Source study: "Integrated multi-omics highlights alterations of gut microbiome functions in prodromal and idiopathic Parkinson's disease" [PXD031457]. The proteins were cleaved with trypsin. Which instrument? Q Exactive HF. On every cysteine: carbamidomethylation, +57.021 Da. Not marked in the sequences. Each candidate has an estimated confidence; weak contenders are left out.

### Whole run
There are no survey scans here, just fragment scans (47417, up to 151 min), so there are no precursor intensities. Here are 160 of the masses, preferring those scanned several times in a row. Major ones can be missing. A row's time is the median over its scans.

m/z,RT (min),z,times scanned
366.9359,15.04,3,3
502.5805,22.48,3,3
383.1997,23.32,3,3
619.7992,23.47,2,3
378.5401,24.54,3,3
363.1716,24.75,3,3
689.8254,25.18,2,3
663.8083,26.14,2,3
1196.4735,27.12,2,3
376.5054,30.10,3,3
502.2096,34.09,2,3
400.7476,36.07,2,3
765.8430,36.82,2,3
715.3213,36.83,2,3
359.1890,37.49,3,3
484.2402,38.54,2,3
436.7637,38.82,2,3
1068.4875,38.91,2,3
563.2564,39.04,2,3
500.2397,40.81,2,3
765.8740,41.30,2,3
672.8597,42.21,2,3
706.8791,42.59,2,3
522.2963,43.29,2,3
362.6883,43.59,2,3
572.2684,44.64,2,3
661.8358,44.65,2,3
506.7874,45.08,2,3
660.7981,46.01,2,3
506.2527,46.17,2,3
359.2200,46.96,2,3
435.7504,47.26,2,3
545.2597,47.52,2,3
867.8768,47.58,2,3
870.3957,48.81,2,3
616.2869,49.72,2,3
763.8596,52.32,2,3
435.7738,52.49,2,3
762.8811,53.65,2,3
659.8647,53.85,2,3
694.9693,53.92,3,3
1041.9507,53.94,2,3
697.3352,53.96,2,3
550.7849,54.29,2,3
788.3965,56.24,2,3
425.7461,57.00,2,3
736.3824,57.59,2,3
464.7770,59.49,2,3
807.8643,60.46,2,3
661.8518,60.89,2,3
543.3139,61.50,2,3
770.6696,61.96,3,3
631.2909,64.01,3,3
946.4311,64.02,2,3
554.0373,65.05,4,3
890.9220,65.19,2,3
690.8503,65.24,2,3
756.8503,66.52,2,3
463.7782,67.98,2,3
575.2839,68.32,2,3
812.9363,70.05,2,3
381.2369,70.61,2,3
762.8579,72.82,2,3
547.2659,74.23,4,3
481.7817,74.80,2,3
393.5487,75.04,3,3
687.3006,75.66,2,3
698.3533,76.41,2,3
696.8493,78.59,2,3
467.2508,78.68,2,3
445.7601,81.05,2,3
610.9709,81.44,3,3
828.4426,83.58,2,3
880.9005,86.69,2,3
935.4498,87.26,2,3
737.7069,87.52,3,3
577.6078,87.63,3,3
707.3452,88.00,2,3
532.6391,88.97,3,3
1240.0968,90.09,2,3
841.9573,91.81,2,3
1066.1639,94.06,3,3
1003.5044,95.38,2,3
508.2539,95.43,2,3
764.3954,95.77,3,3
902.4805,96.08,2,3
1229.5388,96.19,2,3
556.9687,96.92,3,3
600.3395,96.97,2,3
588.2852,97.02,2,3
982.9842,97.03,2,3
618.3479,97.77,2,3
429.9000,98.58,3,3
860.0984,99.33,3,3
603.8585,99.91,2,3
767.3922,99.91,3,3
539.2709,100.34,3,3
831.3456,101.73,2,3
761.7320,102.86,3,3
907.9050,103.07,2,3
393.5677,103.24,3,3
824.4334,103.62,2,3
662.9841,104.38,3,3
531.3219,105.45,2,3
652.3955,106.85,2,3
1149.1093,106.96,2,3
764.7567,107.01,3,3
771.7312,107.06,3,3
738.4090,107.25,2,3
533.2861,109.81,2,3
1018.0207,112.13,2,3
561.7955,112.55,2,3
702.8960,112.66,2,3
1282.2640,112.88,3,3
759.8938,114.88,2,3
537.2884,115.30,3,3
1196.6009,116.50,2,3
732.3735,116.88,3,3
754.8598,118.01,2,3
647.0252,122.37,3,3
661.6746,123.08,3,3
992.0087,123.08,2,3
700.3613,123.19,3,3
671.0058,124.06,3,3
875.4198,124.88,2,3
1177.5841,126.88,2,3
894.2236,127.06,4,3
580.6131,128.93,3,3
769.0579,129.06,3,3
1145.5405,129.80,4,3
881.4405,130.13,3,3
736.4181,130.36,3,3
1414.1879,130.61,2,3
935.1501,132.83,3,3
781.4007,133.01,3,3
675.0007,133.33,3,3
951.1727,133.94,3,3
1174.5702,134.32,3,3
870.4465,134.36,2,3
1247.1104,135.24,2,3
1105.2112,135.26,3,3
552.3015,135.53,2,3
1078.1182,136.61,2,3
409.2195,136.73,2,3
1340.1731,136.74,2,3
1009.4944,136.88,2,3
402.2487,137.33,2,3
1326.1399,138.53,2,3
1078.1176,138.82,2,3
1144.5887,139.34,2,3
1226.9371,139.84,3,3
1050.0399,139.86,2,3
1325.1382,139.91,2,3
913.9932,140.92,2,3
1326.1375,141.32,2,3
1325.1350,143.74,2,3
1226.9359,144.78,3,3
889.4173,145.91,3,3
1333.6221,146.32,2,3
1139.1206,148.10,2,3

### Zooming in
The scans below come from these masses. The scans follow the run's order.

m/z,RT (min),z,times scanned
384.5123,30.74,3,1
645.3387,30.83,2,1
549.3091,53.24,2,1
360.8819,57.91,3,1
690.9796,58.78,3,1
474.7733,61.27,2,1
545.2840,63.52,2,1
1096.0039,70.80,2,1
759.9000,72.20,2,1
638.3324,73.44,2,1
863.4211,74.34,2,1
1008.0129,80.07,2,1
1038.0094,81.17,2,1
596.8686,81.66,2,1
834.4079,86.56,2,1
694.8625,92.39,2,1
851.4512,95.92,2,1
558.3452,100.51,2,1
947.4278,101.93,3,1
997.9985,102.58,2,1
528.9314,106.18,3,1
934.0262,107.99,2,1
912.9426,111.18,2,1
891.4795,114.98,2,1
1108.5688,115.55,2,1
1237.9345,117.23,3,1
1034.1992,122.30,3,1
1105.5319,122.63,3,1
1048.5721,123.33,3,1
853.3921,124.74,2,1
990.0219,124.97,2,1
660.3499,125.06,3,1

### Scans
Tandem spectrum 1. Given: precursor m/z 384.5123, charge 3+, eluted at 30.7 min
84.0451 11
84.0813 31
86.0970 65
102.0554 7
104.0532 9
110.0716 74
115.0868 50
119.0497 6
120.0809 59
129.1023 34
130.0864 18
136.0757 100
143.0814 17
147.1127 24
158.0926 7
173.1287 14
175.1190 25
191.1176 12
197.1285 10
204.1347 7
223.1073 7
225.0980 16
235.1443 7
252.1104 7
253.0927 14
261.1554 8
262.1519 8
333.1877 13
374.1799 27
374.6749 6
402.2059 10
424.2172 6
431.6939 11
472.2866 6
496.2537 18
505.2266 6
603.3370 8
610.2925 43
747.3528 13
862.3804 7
Annotated peaks: y1 175.1190, y2 262.1519, y3 333.1877, y4 496.2537, y5 610.2925, y6 747.3528, y6(2+) 374.1799, y7 862.3804, y7(2+) 431.6939, y8(2+) 505.2266, b2 143.0814, y1-NH3 158.0926, a2 115.0868, internal-DH-CO 225.0980, internal-HN 252.1104, internal-DH 253.0927, imm. H 110.0716, imm. F 120.0809, imm. Y 136.0757
Best candidate: AAFDHNYASR
Assignment confidence: near certain
Also possible: none close

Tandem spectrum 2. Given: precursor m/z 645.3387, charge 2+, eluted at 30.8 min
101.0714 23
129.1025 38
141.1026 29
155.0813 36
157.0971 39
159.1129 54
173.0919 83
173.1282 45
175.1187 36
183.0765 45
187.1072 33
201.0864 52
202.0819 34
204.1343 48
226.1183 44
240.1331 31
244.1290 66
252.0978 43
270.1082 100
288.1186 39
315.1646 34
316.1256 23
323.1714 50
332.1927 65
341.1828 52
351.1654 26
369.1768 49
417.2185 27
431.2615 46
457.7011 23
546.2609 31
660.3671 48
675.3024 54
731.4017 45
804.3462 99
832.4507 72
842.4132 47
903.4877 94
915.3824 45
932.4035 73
Annotated peaks: y2 204.1343, y3 332.1927, y4 431.2615, y6 660.3671, y7 731.4017, y8 832.4507, y9 903.4877, b2 201.0864, b3 288.1186, y1-H2O 129.1025, y2-NH3 187.1072, y3-NH3 315.1646, b2-H2O 183.0765, b3-H2O 270.1082, b4-H2O 369.1768, a2 173.0919, internal-ATA-H2O 226.1183, internal-ATA 244.1290, imm. Q 101.0714
Best candidate: EASVATATQVQGK
Assignment confidence: near certain
Also possible: none close

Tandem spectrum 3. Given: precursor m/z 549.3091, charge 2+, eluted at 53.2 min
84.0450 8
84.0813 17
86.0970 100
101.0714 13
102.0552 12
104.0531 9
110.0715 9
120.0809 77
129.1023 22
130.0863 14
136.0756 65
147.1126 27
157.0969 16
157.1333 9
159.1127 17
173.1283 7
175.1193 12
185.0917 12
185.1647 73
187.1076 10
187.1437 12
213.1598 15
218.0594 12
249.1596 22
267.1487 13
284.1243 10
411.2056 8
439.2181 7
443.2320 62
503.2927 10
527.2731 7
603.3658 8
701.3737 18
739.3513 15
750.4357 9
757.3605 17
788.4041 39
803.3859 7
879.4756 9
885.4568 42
Annotated peaks: y1 147.1126, y5 701.3737, y6 788.4041, y7 885.4568, y7(2+) 443.2320, b2 213.1598, y1-H2O 129.1023, y1-NH3 130.0863, a2 185.1647, internal-PS-CO 157.0969, internal-PS 185.0917, internal-PSWR 527.2731, internal-PSWRPD 739.3513, imm. K-NH3 84.0813, imm. L/I 86.0970
Best candidate: VLPSWRPDK
Assignment confidence: likely
Also possible: none close

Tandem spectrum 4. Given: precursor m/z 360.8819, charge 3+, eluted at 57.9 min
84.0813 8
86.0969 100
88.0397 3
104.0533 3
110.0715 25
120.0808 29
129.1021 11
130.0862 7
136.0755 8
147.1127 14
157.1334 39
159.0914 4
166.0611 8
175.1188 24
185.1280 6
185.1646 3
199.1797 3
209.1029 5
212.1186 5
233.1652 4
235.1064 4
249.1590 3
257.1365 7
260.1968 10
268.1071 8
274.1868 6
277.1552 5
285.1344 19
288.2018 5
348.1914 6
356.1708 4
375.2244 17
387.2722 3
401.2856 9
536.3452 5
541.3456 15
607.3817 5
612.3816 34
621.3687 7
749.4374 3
Annotated peaks: y1 175.1188, y2 274.1868, y3 387.2722, y5 541.3456, y6 612.3816, y7 749.4374, y7(2+) 375.2244, b2 185.1280, a2 157.1334, internal-HA 209.1029, internal-FH 285.1344, internal-FHA 356.1708, imm. L/I 86.0969, imm. H 110.0715, imm. F 120.0808
Best candidate: AIFHAGPIVR
Assignment confidence: near certain
Also possible: none close

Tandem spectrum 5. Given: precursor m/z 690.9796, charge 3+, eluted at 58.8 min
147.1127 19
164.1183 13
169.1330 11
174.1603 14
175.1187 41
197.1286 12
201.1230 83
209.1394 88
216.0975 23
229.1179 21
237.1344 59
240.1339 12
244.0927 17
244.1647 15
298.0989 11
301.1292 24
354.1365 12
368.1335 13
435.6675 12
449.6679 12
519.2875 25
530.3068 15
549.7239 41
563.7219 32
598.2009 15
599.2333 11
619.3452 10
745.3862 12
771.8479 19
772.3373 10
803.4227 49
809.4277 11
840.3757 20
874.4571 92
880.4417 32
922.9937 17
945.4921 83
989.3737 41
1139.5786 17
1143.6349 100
Annotated peaks: y1 175.1187, y4 530.3068, y6 803.4227, y7 874.4571, y8 945.4921, y10 1139.5786, y13(2+) 771.8479, y14(2+) 840.3757, b2 229.1179, b8 989.3737, b9(2+) 563.7219, b10(2+) 599.2333, a2 201.1230, internal-NE-CO 216.0975, internal-NE 244.0927, internal-HC 298.0989, internal-YH 301.1292
Best candidate: DIYHCNEGHAALCNLQR
Assignment confidence: near certain
Also possible: none close

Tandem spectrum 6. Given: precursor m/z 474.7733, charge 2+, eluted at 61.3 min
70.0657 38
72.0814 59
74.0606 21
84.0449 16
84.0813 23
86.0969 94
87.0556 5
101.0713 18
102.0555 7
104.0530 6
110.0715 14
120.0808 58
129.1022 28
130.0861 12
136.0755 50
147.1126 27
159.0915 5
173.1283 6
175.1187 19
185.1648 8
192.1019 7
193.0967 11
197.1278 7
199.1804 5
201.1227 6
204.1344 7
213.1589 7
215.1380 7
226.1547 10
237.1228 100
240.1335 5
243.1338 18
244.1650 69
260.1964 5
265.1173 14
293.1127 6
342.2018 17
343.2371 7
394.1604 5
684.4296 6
Annotated peaks: y1 147.1126, y2 244.1650, y3 343.2371, y6 684.4296, b2 265.1173, b3 394.1604, y1-H2O 129.1022, y1-NH3 130.0861, y2-H2O 226.1547, a1 74.0606, a2 237.1228, internal-LV-CO 185.1648, internal-VP 197.1278, internal-LV 213.1589, internal-EL-CO 215.1380, internal-EL 243.1338, internal-YE 293.1127, internal-ELV 342.2018, imm. P 70.0657, imm. V 72.0814, imm. E-H2O 84.0449, imm. K-NH3 84.0813, imm. L/I 86.0969, imm. E 102.0555, imm. Y 136.0755
Best candidate: TYELVVPK
Assignment confidence: near certain
Also possible: none close

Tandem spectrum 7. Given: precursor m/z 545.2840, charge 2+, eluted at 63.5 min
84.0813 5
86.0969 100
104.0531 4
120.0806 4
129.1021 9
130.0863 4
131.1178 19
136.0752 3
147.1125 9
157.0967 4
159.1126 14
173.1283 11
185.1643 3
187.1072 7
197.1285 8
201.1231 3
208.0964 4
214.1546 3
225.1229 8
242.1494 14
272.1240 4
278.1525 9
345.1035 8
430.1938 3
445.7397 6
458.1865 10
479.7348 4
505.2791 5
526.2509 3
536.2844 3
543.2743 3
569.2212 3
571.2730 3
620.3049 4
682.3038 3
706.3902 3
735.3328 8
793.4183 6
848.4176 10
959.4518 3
Annotated peaks: y1 147.1125, y2 278.1525, y4 505.2791, y5 620.3049, y6 735.3328, y7 848.4176, b2 242.1494, y1-H2O 129.1021, y1-NH3 130.0863, y8-NH3 959.4518, y8-H2O(2+) 479.7348, b2-NH3 225.1229, b6-NH3 682.3038, a2 214.1546, internal-DDN 345.1035, internal-IDDN 458.1865, imm. K-NH3 84.0813, imm. L/I 86.0969, imm. M 104.0531
Best candidate: IQIDDNIMK
Assignment confidence: near certain
Also possible: none close

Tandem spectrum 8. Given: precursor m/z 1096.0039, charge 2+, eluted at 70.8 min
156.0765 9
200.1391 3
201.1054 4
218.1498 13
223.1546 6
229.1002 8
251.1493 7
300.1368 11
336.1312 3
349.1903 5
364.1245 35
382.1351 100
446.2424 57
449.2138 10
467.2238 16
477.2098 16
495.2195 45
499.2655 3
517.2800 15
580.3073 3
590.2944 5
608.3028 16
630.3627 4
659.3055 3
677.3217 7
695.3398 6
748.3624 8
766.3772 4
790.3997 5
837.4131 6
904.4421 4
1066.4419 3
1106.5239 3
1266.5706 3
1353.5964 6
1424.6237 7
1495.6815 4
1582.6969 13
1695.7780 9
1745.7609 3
Annotated peaks: y2 218.1498, y3 349.1903, y4 446.2424, y5 517.2800, y6 630.3627, y7 790.3997, y8 904.4421, y10 1106.5239, y11 1266.5706, y12 1353.5964, y13 1424.6237, y14 1495.6815, y15 1582.6969, y16 1695.7780, b3 382.1351, b4 495.2195, b5 608.3028, b6 695.3398, b7 766.3772, b8 837.4131, y2-H2O 200.1391, b3-H2O 364.1245, b4-H2O 477.2098, b5-H2O 590.2944, b6-H2O 677.3217, b7-H2O 748.3624, b10-H2O 1066.4419, a4 467.2238, a5 580.3073, internal-PM-CO 201.1054, internal-HI-CO 223.1546, internal-PM 229.1002, internal-HI 251.1493, internal-APM 300.1368
Best candidate: EDHIISAASCTTNCLAPMAK picked at isotope +1
Assignment confidence: near certain
Also possible: none close

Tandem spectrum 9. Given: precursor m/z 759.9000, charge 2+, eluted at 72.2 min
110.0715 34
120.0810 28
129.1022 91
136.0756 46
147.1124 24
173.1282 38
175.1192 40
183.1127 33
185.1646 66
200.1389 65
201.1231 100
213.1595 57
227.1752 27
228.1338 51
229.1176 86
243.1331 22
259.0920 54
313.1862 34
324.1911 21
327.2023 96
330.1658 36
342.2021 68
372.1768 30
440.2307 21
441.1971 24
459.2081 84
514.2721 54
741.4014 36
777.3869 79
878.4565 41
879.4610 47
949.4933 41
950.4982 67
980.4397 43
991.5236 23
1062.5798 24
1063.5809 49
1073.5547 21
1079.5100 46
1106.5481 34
Annotated peaks: y1 147.1124, y9 980.4397, y10 1079.5100, b2 213.1595, b3 327.2023, y1-H2O 129.1022, y2-H2O 200.1389, y2-NH3 201.1231, a2 185.1646, imm. F 120.0810
Best candidate: VLNIVNNNDFTGAK
Assignment confidence: very likely
Also possible: none close
Apparently also in the isolation window: EVLLLAHNLPQNR/2 at m/z 758.93, with y1 175.1192, b2 229.1176, b3 342.2021, y4 514.2721, y6 741.4014, y7 878.4565, y8 949.4933, y9 1062.5798

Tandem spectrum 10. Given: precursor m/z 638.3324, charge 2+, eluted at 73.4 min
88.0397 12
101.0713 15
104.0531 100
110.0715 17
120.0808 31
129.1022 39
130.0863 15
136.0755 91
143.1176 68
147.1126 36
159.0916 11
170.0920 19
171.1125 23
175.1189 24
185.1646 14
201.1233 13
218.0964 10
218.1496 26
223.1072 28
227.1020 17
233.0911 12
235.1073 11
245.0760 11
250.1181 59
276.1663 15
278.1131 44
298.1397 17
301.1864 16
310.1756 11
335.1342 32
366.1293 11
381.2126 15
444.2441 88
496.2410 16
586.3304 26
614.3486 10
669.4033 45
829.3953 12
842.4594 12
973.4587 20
Annotated peaks: y1 147.1126, y2 218.1496, y4 444.2441, y6 614.3486, y8 842.4594, b2 278.1131, b3 335.1342, y1-H2O 129.1022, y1-NH3 130.0863, y2-NH3 201.1233, a2 250.1181, internal-PEA 298.1397, imm. D 88.0397, imm. Y 136.0755
Best candidate: NYGVIDGIPEAK
Assignment confidence: likely
Also possible: NYGVLDGIPEAK (long shot)
The sequence fits with Ile and with Leu.

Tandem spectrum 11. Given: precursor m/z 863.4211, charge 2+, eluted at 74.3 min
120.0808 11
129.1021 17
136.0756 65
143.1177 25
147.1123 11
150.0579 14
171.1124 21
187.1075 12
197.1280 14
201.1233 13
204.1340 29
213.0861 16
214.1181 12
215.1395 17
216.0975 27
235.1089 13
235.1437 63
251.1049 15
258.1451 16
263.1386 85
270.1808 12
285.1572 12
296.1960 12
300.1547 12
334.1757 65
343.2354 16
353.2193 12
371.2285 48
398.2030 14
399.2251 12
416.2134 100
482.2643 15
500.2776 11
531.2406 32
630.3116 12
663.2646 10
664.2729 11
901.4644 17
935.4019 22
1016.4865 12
Annotated peaks: y1 147.1123, y2 204.1340, y4 416.2134, y5 531.2406, y6 630.3116, y9 901.4644, y10 1016.4865, b2 263.1386, b3 334.1757, y1-H2O 129.1021, y2-NH3 187.1075, y4-H2O 398.2030, a2 235.1437, internal-AV-CO 143.1177, internal-AV 171.1124, internal-TL-H2O 197.1280, internal-DP 213.0861, internal-VN 214.1181, internal-TL 215.1395, internal-YA 235.1089, internal-AVN 285.1572, internal-GTLV 371.2285, imm. Y 136.0756
Best candidate: VYAVNYDGTLVDPDGK
Assignment confidence: near certain
Also possible: none close

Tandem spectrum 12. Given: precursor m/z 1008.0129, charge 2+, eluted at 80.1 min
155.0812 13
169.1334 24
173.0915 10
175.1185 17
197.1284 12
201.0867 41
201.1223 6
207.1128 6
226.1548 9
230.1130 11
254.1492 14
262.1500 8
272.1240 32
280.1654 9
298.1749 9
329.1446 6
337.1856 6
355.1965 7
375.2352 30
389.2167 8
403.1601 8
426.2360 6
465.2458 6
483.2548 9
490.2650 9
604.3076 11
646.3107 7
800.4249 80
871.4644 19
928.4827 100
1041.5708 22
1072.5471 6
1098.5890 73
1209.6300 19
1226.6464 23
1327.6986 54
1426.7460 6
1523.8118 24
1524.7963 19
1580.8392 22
Annotated peaks: y1 175.1185, y2 262.1500, y3 375.2352, y4 490.2650, y5 604.3076, y7 800.4249, y8 871.4644, y9 928.4827, y10 1041.5708, y11 1098.5890, y12 1226.6464, y13 1327.6986, y15 1523.8118, y16 1580.8392, b2 201.0867, b3 272.1240, y12-NH3 1209.6300, a2 173.0915, internal-GP 155.0812, internal-PV-CO 169.1334, internal-PV 197.1284, internal-VT 201.1223, internal-TQ 230.1130, internal-GPV 254.1492, internal-PVT-H2O 280.1654, internal-PVT 298.1749, internal-VND 329.1446, internal-GPVT 355.1965, internal-PVTQ 426.2360, internal-PVTQG 483.2548
Best candidate: AEAYGPVTQGIGAPVNDLSR
Assignment confidence: near certain
Also possible: none close

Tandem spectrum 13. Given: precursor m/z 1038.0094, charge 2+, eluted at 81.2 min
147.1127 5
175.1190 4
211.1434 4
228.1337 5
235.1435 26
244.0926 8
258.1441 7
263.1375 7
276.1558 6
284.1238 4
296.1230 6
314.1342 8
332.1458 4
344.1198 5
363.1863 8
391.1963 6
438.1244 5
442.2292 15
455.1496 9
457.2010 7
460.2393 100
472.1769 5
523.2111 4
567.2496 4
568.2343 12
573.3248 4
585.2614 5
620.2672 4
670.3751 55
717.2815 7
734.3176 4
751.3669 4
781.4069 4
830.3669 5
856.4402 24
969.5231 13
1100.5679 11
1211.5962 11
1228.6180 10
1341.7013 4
Annotated peaks: y1 147.1127, y2 276.1558, y3 363.1863, y4 460.2393, y5 573.3248, y6 670.3751, y8 856.4402, y9 969.5231, y10 1100.5679, y11 1228.6180, y12 1341.7013, b2 263.1375, b3 391.1963, b5 620.2672, y2-H2O 258.1441, y4-H2O 442.2292, y7-H2O 781.4069, y11-NH3 1211.5962, b6-NH3 717.2815, b7-NH3 830.3669, a2 235.1435, internal-PL 211.1434, internal-VQ 228.1337, internal-QD 244.0926, internal-GEP 284.1238, internal-PSE-H2O 296.1230, internal-PSE 314.1342, internal-DNN 344.1198, internal-VQDN 457.2010, internal-QDNN 472.1769
Best candidate: YVQDNNIQMLGEPLPSEK
Assignment confidence: near certain
Also possible: none close

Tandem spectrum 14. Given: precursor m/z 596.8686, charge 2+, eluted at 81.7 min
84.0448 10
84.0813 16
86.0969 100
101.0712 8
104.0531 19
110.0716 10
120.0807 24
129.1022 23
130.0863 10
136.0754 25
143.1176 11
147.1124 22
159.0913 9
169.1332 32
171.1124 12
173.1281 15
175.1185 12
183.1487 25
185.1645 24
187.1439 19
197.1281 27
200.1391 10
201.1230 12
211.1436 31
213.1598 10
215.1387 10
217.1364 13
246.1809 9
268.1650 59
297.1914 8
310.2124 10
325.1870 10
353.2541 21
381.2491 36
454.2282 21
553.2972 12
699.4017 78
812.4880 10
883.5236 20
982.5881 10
Annotated peaks: y1 147.1124, y2 246.1809, y7 699.4017, y8 812.4880, y9 883.5236, y10 982.5881, b2 211.1436, b3 310.2124, b4 381.2491, y1-H2O 129.1022, y1-NH3 130.0863, a2 183.1487, a4 353.2541, internal-VA-CO 143.1176, internal-PV-CO 169.1332, internal-VA 171.1124, internal-PV 197.1281, internal-PVA 268.1650, internal-PAGV 325.1870, internal-PAGVE 454.2282, internal-PAGVEV 553.2972, imm. E-H2O 84.0448, imm. K-NH3 84.0813, imm. L/I 86.0969
Best candidate: LPVAIPAGVEVK
Assignment confidence: near certain
Also possible: none close

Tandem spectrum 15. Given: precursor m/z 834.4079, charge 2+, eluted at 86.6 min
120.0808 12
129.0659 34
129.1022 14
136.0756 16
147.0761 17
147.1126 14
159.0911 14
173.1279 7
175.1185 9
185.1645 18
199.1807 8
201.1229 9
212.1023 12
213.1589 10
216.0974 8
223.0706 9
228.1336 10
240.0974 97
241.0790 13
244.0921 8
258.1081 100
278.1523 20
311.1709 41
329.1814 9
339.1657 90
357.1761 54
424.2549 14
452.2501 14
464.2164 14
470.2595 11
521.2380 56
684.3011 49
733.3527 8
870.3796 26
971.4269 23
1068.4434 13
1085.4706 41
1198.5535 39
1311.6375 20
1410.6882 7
Annotated peaks: y1 147.1126, y2 278.1523, y4 464.2164, y5 521.2380, y6 684.3011, y7 870.3796, y8 971.4269, y9 1085.4706, y10 1198.5535, y11 1311.6375, b2 258.1081, b3 357.1761, b4 470.2595, y1-H2O 129.1022, y9-NH3 1068.4434, b2-H2O 240.0974, b2-NH3 241.0790, b3-H2O 339.1657, b4-H2O 452.2501, a3 329.1814, internal-VI-CO 185.1645, internal-VI 213.1589, internal-NT 216.0974, internal-QV 228.1336, internal-GGE 244.0921, imm. Y 136.0756, imm. W 159.0911
Best candidate: EQVIINTWYGGEMK
Assignment confidence: toss-up
Also possible: EQVILNTWYGGEMK (toss-up)
The sequence fits with Ile and with Leu.

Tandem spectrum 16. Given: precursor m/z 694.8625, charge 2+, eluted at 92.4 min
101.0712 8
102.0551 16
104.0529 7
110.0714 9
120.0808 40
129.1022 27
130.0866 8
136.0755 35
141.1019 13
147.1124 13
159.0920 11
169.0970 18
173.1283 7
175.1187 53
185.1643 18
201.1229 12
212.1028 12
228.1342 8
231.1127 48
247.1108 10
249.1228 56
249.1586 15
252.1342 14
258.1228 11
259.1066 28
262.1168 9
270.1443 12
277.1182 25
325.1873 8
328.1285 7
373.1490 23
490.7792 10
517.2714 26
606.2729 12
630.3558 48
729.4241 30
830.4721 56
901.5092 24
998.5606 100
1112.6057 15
Annotated peaks: y1 175.1187, y4 517.2714, y5 630.3558, y6 729.4241, y7 830.4721, y8 901.5092, y9 998.5606, y10 1112.6057, b2 277.1182, y9-H2O(2+) 490.7792, b2-H2O 259.1066, b3-H2O 373.1490, a1 102.0551, a2 249.1228, internal-PA-CO 141.1019, internal-PA 169.0970, internal-TV-CO 173.1283, internal-TV 201.1229, internal-NP 212.1028, internal-IN 228.1342, internal-PAT-H2O 252.1342, internal-FN 262.1168, internal-PAT 270.1443, imm. F 120.0808
Best candidate: EFNPATVINLDR
Assignment confidence: near certain
Also possible: none close

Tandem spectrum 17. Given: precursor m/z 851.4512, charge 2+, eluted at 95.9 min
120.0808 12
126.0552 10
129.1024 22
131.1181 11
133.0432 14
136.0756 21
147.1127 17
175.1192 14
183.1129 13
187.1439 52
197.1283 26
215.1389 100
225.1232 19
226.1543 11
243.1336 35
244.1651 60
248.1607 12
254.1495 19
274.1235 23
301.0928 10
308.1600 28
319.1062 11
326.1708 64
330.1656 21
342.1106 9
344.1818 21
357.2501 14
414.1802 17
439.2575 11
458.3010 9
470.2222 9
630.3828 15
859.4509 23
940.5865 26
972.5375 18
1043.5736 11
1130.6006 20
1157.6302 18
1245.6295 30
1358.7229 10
Annotated peaks: y1 147.1127, y2 248.1607, y9 940.5865, y11 1157.6302, b2 274.1235, y1-H2O 129.1024, b4-H2O 414.1802, imm. C(cam) 133.0432
Best candidate: ICASLGCPLGNLVVTK
Assignment confidence: likely
Also possible: none close

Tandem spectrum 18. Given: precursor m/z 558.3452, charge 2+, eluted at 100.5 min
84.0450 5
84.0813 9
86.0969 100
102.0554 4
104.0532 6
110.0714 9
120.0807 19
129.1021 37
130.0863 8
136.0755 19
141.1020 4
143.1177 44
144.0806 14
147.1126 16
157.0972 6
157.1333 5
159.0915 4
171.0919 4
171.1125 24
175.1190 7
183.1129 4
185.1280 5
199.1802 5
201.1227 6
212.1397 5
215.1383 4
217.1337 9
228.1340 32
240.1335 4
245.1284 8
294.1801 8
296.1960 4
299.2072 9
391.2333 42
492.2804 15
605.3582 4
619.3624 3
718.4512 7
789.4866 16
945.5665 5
Annotated peaks: y1 147.1126, y2 294.1801, y3 391.2333, y4 492.2804, y6 718.4512, y7 789.4866, y9 945.5665, b2 171.1125, b3 228.1340, y1-H2O 129.1021, y1-NH3 130.0863, a2 143.1177, internal-GV 157.0972, internal-AL-CO 157.1333, internal-AL 185.1280, internal-IT 215.1383, internal-PF-CO 217.1337, internal-PF 245.1284, imm. K-NH3 84.0813, imm. L/I 86.0969, imm. F 120.0807
Best candidate: GLGVALITPFK
Assignment confidence: near certain
Also possible: none close

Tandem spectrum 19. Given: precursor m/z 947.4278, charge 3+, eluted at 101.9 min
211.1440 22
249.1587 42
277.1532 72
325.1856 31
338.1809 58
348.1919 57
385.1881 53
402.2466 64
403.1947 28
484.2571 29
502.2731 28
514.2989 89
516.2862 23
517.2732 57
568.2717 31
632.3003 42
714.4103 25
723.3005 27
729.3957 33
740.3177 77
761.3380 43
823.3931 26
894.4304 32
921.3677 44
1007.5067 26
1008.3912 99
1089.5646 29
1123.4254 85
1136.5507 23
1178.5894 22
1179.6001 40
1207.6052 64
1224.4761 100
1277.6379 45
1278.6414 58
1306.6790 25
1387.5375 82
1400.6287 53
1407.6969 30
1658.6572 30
Annotated peaks: y3 402.2466, y4 517.2732, y5 632.3003, y6 761.3380, y7 921.3677, y8 1008.3912, y9 1123.4254, y10 1224.4761, y11 1387.5375, y14 1658.6572, b5 502.2731, b5-H2O 484.2571, internal-PLN 325.1856, internal-PLNNE 568.2717
Best candidate: ALVSMLPLNNEGDVYTDSCEDDLNR
Assignment confidence: very likely
Also possible: none close

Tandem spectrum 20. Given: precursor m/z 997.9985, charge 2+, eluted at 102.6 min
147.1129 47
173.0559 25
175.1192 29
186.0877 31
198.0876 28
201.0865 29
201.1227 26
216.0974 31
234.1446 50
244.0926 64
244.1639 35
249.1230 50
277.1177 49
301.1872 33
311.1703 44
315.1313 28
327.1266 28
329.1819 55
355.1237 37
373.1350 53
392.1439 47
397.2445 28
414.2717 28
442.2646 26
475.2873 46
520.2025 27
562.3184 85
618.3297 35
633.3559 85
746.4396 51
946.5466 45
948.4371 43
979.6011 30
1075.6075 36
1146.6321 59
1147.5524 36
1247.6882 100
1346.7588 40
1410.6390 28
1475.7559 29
Annotated peaks: y1 147.1129, y2 234.1446, y5 475.2873, y6 562.3184, y7 633.3559, y8 746.4396, y10 946.5466, y11 1075.6075, y12 1146.6321, y13 1247.6882, y14 1346.7588, b2 277.1177, b3 392.1439, b5 520.2025, a2 249.1230, internal-DG 173.0559, internal-ASG-H2O 198.0876, internal-AE 201.0865, internal-VT 201.1227, internal-ASG 216.0974, internal-DGA 244.0926, internal-LASG 329.1819, internal-EDGA 373.1350
Best candidate: FEDGAEVTAESLLASGAISK
Assignment confidence: near certain
Also possible: none close

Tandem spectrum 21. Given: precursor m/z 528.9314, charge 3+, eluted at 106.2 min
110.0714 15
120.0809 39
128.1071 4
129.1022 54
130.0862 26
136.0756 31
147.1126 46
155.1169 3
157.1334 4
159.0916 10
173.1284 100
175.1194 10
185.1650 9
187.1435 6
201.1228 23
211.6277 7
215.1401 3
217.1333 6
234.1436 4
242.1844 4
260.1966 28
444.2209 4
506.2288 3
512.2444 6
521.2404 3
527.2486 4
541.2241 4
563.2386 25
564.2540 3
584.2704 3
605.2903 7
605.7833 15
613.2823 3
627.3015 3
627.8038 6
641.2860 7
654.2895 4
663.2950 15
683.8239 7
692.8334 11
Annotated peaks: no assignments
Best candidate: no peptide assigned

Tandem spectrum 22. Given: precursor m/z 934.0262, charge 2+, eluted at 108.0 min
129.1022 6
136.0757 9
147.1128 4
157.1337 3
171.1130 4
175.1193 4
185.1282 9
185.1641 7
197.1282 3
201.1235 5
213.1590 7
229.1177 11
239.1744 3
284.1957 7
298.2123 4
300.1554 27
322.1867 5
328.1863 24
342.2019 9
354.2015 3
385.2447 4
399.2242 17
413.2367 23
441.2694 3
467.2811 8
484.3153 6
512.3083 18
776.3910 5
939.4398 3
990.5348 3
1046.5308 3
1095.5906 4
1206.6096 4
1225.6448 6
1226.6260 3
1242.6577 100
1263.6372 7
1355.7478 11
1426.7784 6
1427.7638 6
Annotated peaks: y7 776.3910, y9 1046.5308, y11 1242.6577, y12 1355.7478, y13 1426.7784, b2 213.1590, b3 328.1863, b4 441.2694, b5 512.3083, y11-NH3 1225.6448, a2 185.1641, a5 484.3153, internal-LA-CO 157.1337, internal-LA 185.1282, internal-PV 197.1282, internal-LD-CO 201.1235, internal-LD 229.1177, internal-LAI 298.2123, internal-DLA 300.1554, internal-LDL 342.2019, internal-LDLA 413.2367
Best candidate: VLDLAIPVNRPGQIQSF
Assignment confidence: toss-up
Also possible: VLDLAIPVNRPGQLQSF (toss-up)
The sequence fits with Ile and with Leu.

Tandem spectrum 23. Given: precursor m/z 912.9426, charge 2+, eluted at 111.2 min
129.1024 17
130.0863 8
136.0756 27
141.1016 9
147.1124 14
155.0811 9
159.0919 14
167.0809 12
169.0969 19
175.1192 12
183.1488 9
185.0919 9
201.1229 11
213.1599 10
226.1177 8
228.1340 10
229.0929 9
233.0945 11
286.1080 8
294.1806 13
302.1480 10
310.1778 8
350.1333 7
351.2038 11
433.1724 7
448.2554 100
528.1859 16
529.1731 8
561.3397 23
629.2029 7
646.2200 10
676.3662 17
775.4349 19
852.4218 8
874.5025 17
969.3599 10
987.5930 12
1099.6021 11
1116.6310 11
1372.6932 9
Annotated peaks: y1 147.1124, y2 294.1806, y3 351.2038, y4 448.2554, y5 561.3397, y6 676.3662, y7 775.4349, y8 874.5025, y9 987.5930, y10 1116.6310, y1-H2O 129.1024, y1-NH3 130.0863, y10-NH3 1099.6021, b5-H2O 528.1859, b5-NH3 529.1731, a2 233.0945, internal-PG 155.0811, internal-LV 213.1599, internal-NN 229.0929, internal-PGF 302.1480, internal-GYE 350.1333, imm. Y 136.0756
Best candidate: EMNNGYELVVDLPGFK
Assignment confidence: near certain
Also possible: none close

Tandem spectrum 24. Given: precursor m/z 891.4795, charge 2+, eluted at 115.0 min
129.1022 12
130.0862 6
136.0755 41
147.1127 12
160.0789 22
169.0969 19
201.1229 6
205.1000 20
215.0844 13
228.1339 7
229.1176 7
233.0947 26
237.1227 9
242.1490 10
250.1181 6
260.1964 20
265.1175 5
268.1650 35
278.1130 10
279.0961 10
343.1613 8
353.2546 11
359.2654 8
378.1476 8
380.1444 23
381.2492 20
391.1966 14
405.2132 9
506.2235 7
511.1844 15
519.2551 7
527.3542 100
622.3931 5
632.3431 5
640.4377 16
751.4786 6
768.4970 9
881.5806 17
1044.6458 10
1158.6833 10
Annotated peaks: y1 147.1127, y2 260.1964, y3 359.2654, y5 527.3542, y6 640.4377, y7 768.4970, y8 881.5806, y9 1044.6458, y10 1158.6833, b2 233.0947, b4 511.1844, y1-H2O 129.1022, y1-NH3 130.0862, b2-H2O 215.0844, b3-H2O 378.1476, a2 205.1000, internal-PA 169.0969, internal-DL-CO 201.1229, internal-LN 228.1339, internal-DL 229.1176, internal-TY-CO 237.1227, internal-LQ 242.1490, internal-NY-CO 250.1181, internal-TY 265.1175, internal-PAV 268.1650, internal-NY 278.1130, internal-YD 279.0961, internal-DLN 343.1613, internal-TYD 380.1444, internal-IPAV 381.2492, internal-LNY 391.1966, internal-YLQ 405.2132, internal-YDLN 506.2235, internal-NYLQ 519.2551, imm. Y 136.0755
Best candidate: MTYDLNYLQIPAVLK
Assignment confidence: near certain
Also possible: none close

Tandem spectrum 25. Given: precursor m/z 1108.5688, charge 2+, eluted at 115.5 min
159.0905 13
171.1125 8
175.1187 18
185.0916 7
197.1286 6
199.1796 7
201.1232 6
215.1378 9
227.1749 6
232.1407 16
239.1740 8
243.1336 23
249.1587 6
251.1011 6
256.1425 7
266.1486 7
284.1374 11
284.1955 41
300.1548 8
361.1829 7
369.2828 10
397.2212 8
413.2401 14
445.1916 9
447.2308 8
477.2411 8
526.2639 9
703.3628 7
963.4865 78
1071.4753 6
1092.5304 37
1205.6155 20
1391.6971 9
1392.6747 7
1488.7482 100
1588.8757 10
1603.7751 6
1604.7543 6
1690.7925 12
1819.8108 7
Annotated peaks: y1 175.1187, y2 232.1407, y3 361.1829, y9 963.4865, y10 1092.5304, y11 1205.6155, y12 1391.6971, y13 1488.7482, y14 1603.7751, y15 1690.7925, b2 171.1125, b3 284.1955, internal-II-CO 199.1796, internal-IE-CO 215.1378, internal-II 227.1749, internal-IE 243.1336, internal-YS 251.1011, internal-PW-CO 256.1425, internal-PW 284.1374, internal-IEG 300.1548, internal-PWL 397.2212, internal-GIIE 413.2401, internal-IESD 445.1916, internal-PWLE 526.2639, imm. W 159.0905
Best candidate: LGIIESDPWLEPYSAAIEGR
Assignment confidence: near certain
Also possible: none close

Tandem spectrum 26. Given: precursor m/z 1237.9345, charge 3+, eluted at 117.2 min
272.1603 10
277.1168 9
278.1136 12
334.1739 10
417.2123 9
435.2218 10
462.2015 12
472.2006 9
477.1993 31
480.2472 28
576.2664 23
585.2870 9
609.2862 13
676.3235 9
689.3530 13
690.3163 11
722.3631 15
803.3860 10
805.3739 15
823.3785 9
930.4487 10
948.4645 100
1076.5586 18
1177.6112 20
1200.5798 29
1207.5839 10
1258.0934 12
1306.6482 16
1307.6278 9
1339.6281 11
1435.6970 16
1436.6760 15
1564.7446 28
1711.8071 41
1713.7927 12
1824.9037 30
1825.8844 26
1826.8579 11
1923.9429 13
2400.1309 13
Annotated peaks: y4 480.2472, y5 609.2862, y6 722.3631, y8 948.4645, y9 1076.5586, y10 1177.6112, y11 1306.6482, y12 1435.6970, y13 1564.7446, y14 1711.8071, y15 1824.9037, y16 1923.9429, y20 2400.1309, y20(2+) 1200.5798, b3 334.1739, b4 435.2218, b8 823.3785, y8-H2O 930.4487, y24-NH3(2+) 1436.6760, b4-H2O 417.2123, b7-H2O 676.3235, b8-H2O 805.3739, internal-GIT 272.1603, internal-FE 277.1168, internal-YN 278.1136, internal-PSYE 477.1993, internal-PSYEV 576.2664, internal-PSYEVL 689.3530
Best candidate: YGITGTTEIVYNPSYEVLFEEETKPELEGFEK
Assignment confidence: near certain
Also possible: none close

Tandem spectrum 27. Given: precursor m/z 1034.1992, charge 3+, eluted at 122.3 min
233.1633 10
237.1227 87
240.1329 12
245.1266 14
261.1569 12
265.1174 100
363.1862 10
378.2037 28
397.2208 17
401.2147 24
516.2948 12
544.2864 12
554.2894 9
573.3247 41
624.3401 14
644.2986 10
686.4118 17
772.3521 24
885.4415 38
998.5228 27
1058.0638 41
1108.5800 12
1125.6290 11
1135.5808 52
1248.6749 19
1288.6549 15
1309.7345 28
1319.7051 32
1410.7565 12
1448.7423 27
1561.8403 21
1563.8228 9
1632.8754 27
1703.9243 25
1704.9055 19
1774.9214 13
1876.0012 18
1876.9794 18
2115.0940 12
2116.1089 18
Annotated peaks: y3 401.2147, y5 644.2986, y6 772.3521, y7 885.4415, y8 998.5228, y9 1135.5808, y10 1248.6749, y11 1319.7051, y12 1448.7423, y13 1561.8403, y14 1632.8754, y15 1703.9243, y16 1774.9214, y17 1876.0012, y20 2115.0940, y20(2+) 1058.0638, y21(2+) 1108.5800, b2 265.1174, b3 378.2037, a2 237.1227, internal-IF-CO 233.1633, internal-PAA 240.1329, internal-IF 261.1569, y20+i 2116.1089
Best candidate: TYIFSASNTPAATAAALEALHIIQNEPER picked at isotope +1
Assignment confidence: very likely
Also possible: none close

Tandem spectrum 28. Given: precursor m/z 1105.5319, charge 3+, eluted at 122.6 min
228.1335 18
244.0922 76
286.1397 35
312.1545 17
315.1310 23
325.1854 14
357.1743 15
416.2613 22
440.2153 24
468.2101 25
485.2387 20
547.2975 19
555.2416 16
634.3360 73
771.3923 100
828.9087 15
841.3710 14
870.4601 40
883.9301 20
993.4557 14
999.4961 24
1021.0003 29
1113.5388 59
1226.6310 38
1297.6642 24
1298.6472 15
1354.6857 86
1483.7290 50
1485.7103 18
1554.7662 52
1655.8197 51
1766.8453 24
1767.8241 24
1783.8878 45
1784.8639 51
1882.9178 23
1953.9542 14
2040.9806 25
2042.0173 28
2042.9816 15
Annotated peaks: y3 416.2613, y4 547.2975, y5 634.3360, y6 771.3923, y7 870.4601, y8 999.4961, y15(2+) 828.9087, y16 1784.8639, b3 286.1397, b5 485.2387, y16-H2O(2+) 883.9301, y18-NH3 1953.9542, y19-NH3 2040.9806, y19-NH3(2+) 1021.0003, b5-NH3 468.2101, b6-NH3 555.2416, b9-NH3 841.3710, internal-VQ 228.1335, internal-DQ 244.0922, internal-DQA 315.1310, internal-LDQ 357.1743
Best candidate: GLDQASTNAQDGVSSVQTAE[+14.0157]GALTEVHSMLQR
Assignment confidence: long shot
Also possible: GLDQASTNAQD[+14.0157]GVSSVQTAEGALTEVHSMLQR (long shot)
Too few site-determining ions to place the modification firmly.

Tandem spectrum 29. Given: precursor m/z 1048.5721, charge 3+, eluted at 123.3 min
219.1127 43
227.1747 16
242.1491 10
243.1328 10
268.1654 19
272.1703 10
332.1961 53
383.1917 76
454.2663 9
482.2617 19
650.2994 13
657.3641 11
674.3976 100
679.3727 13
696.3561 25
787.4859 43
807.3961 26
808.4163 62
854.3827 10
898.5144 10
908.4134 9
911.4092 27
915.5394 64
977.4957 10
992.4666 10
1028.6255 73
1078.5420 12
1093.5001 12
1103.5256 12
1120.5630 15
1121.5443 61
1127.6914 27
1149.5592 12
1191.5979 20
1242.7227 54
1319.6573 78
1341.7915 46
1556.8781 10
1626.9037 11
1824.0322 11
Annotated peaks: no assignments
Best candidate: unknown

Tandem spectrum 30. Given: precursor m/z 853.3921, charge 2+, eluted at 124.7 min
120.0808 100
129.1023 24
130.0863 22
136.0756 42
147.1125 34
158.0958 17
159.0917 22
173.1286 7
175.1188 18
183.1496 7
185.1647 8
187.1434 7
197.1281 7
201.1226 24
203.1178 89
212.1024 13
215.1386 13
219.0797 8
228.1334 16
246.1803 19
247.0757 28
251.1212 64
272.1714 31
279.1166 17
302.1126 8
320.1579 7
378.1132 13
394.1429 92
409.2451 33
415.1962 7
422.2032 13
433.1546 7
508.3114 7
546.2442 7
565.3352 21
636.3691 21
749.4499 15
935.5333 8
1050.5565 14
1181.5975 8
Annotated peaks: y1 147.1125, y2 246.1803, y3 409.2451, y4 508.3114, y5 565.3352, y6 636.3691, y7 749.4499, y8 935.5333, y9 1050.5565, y10 1181.5975, b2 279.1166, b3 394.1429, y1-H2O 129.1023, y1-NH3 130.0863, a2 251.1212, internal-MD-CO 219.0797, internal-AGV 228.1334, internal-MD 247.0757, internal-DW 302.1126, internal-GVY 320.1579, internal-MDM 378.1132, internal-DWL 415.1962, internal-MDW 433.1546, imm. F 120.0808, imm. Y 136.0756, imm. W 159.0917
Best candidate: FMDMMDWLAGVYVK
Assignment confidence: near certain
Also possible: none close

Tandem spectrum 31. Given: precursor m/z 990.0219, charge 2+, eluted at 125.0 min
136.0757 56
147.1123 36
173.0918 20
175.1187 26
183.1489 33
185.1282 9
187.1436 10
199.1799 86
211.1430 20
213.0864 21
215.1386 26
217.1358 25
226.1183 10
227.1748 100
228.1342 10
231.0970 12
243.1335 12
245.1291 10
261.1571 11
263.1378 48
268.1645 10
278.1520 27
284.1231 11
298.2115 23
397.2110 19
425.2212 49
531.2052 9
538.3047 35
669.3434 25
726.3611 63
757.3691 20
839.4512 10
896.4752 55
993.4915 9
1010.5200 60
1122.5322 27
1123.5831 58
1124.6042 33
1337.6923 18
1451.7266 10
Annotated peaks: y1 147.1123, y2 278.1520, y3 425.2212, y4 538.3047, y5 669.3434, y6 726.3611, y7 839.4512, y8 896.4752, y9 1010.5200, y12 1337.6923, y13 1451.7266, b2 227.1748, b3 298.2115, b7 757.3691, y9-NH3 993.4915, a2 199.1799, internal-AT 173.0918, internal-LA 185.1282, internal-TE-H2O 213.0864, internal-ML-CO 217.1358, internal-LN 228.1342, internal-TE 231.0970, internal-ML 245.1291, internal-LF 261.1571
Best candidate: ILATENDVLNGLGMLFMK
Assignment confidence: near certain
Also possible: none close

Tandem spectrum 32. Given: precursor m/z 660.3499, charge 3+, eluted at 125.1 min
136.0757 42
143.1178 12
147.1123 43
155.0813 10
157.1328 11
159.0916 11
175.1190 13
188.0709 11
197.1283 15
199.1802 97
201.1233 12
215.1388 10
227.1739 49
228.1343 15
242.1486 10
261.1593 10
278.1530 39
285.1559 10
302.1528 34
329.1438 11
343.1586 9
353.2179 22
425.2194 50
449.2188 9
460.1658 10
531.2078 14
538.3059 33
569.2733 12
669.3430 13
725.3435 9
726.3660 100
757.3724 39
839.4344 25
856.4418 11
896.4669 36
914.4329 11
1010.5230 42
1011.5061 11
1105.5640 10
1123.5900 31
Same neutral mass as scan 31, at another charge and at about the same time. Recurring here: scan 31's y1, y2, y3, y4, y5, y6, y8 and y9.
Annotated peaks: y1 147.1123, y2 278.1530, y3 425.2194, y4 538.3059, y5 669.3430, y6 726.3660, y8 896.4669, y9 1010.5230, y10 1123.5900, b2 227.1739, b7 757.3724, b8 856.4418, a2 199.1802, internal-LN 228.1343, internal-LF 261.1593, internal-LNG 285.1559, internal-LGM 302.1528, internal-NDV 329.1438, internal-GMLF 449.2188, internal-TEND 460.1658
Best candidate: ILATENDVLNGLGMLFMK
Assignment confidence: near certain
Also possible: none close

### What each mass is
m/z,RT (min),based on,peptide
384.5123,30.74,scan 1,AAFDHNYASR
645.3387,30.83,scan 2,EASVATATQVQGK
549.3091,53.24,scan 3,VLPSWRPDK (uncertain)
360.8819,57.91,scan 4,AIFHAGPIVR
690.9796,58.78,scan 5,DIYHCNEGHAALCNLQR
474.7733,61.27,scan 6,TYELVVPK
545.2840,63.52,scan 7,IQIDDNIMK
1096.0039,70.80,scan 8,EDHIISAASCTTNCLAPMAK picked at isotope +1
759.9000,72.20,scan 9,VLNIVNNNDFTGAK
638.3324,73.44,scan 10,NYGVIDGIPEAK (I or L uncertain)
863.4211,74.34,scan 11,VYAVNYDGTLVDPDGK
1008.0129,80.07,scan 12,AEAYGPVTQGIGAPVNDLSR
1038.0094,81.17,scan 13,YVQDNNIQMLGEPLPSEK
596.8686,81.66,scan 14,LPVAIPAGVEVK
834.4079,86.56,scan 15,EQVIINTWYGGEMK (I or L uncertain)
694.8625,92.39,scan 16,EFNPATVINLDR
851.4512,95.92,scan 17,ICASLGCPLGNLVVTK (uncertain)
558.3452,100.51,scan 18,GLGVALITPFK
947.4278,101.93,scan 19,ALVSMLPLNNEGDVYTDSCEDDLNR
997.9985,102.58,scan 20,FEDGAEVTAESLLASGAISK
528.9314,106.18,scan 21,unknown
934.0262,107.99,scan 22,VLDLAIPVNRPGQIQSF (I or L uncertain)
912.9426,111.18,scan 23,EMNNGYELVVDLPGFK
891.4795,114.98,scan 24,MTYDLNYLQIPAVLK
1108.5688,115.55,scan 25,LGIIESDPWLEPYSAAIEGR
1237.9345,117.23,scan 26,YGITGTTEIVYNPSYEVLFEEETKPELEGFEK
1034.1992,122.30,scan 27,TYIFSASNTPAATAAALEALHIIQNEPER picked at isotope +1
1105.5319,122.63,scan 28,GLDQASTNAQDGVSSVQTAE[+14.0157]GALTEVHSMLQR (only a guess)
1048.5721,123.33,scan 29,unknown
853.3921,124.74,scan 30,FMDMMDWLAGVYVK
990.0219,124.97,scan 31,ILATENDVLNGLGMLFMK
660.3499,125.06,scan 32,ILATENDVLNGLGMLFMK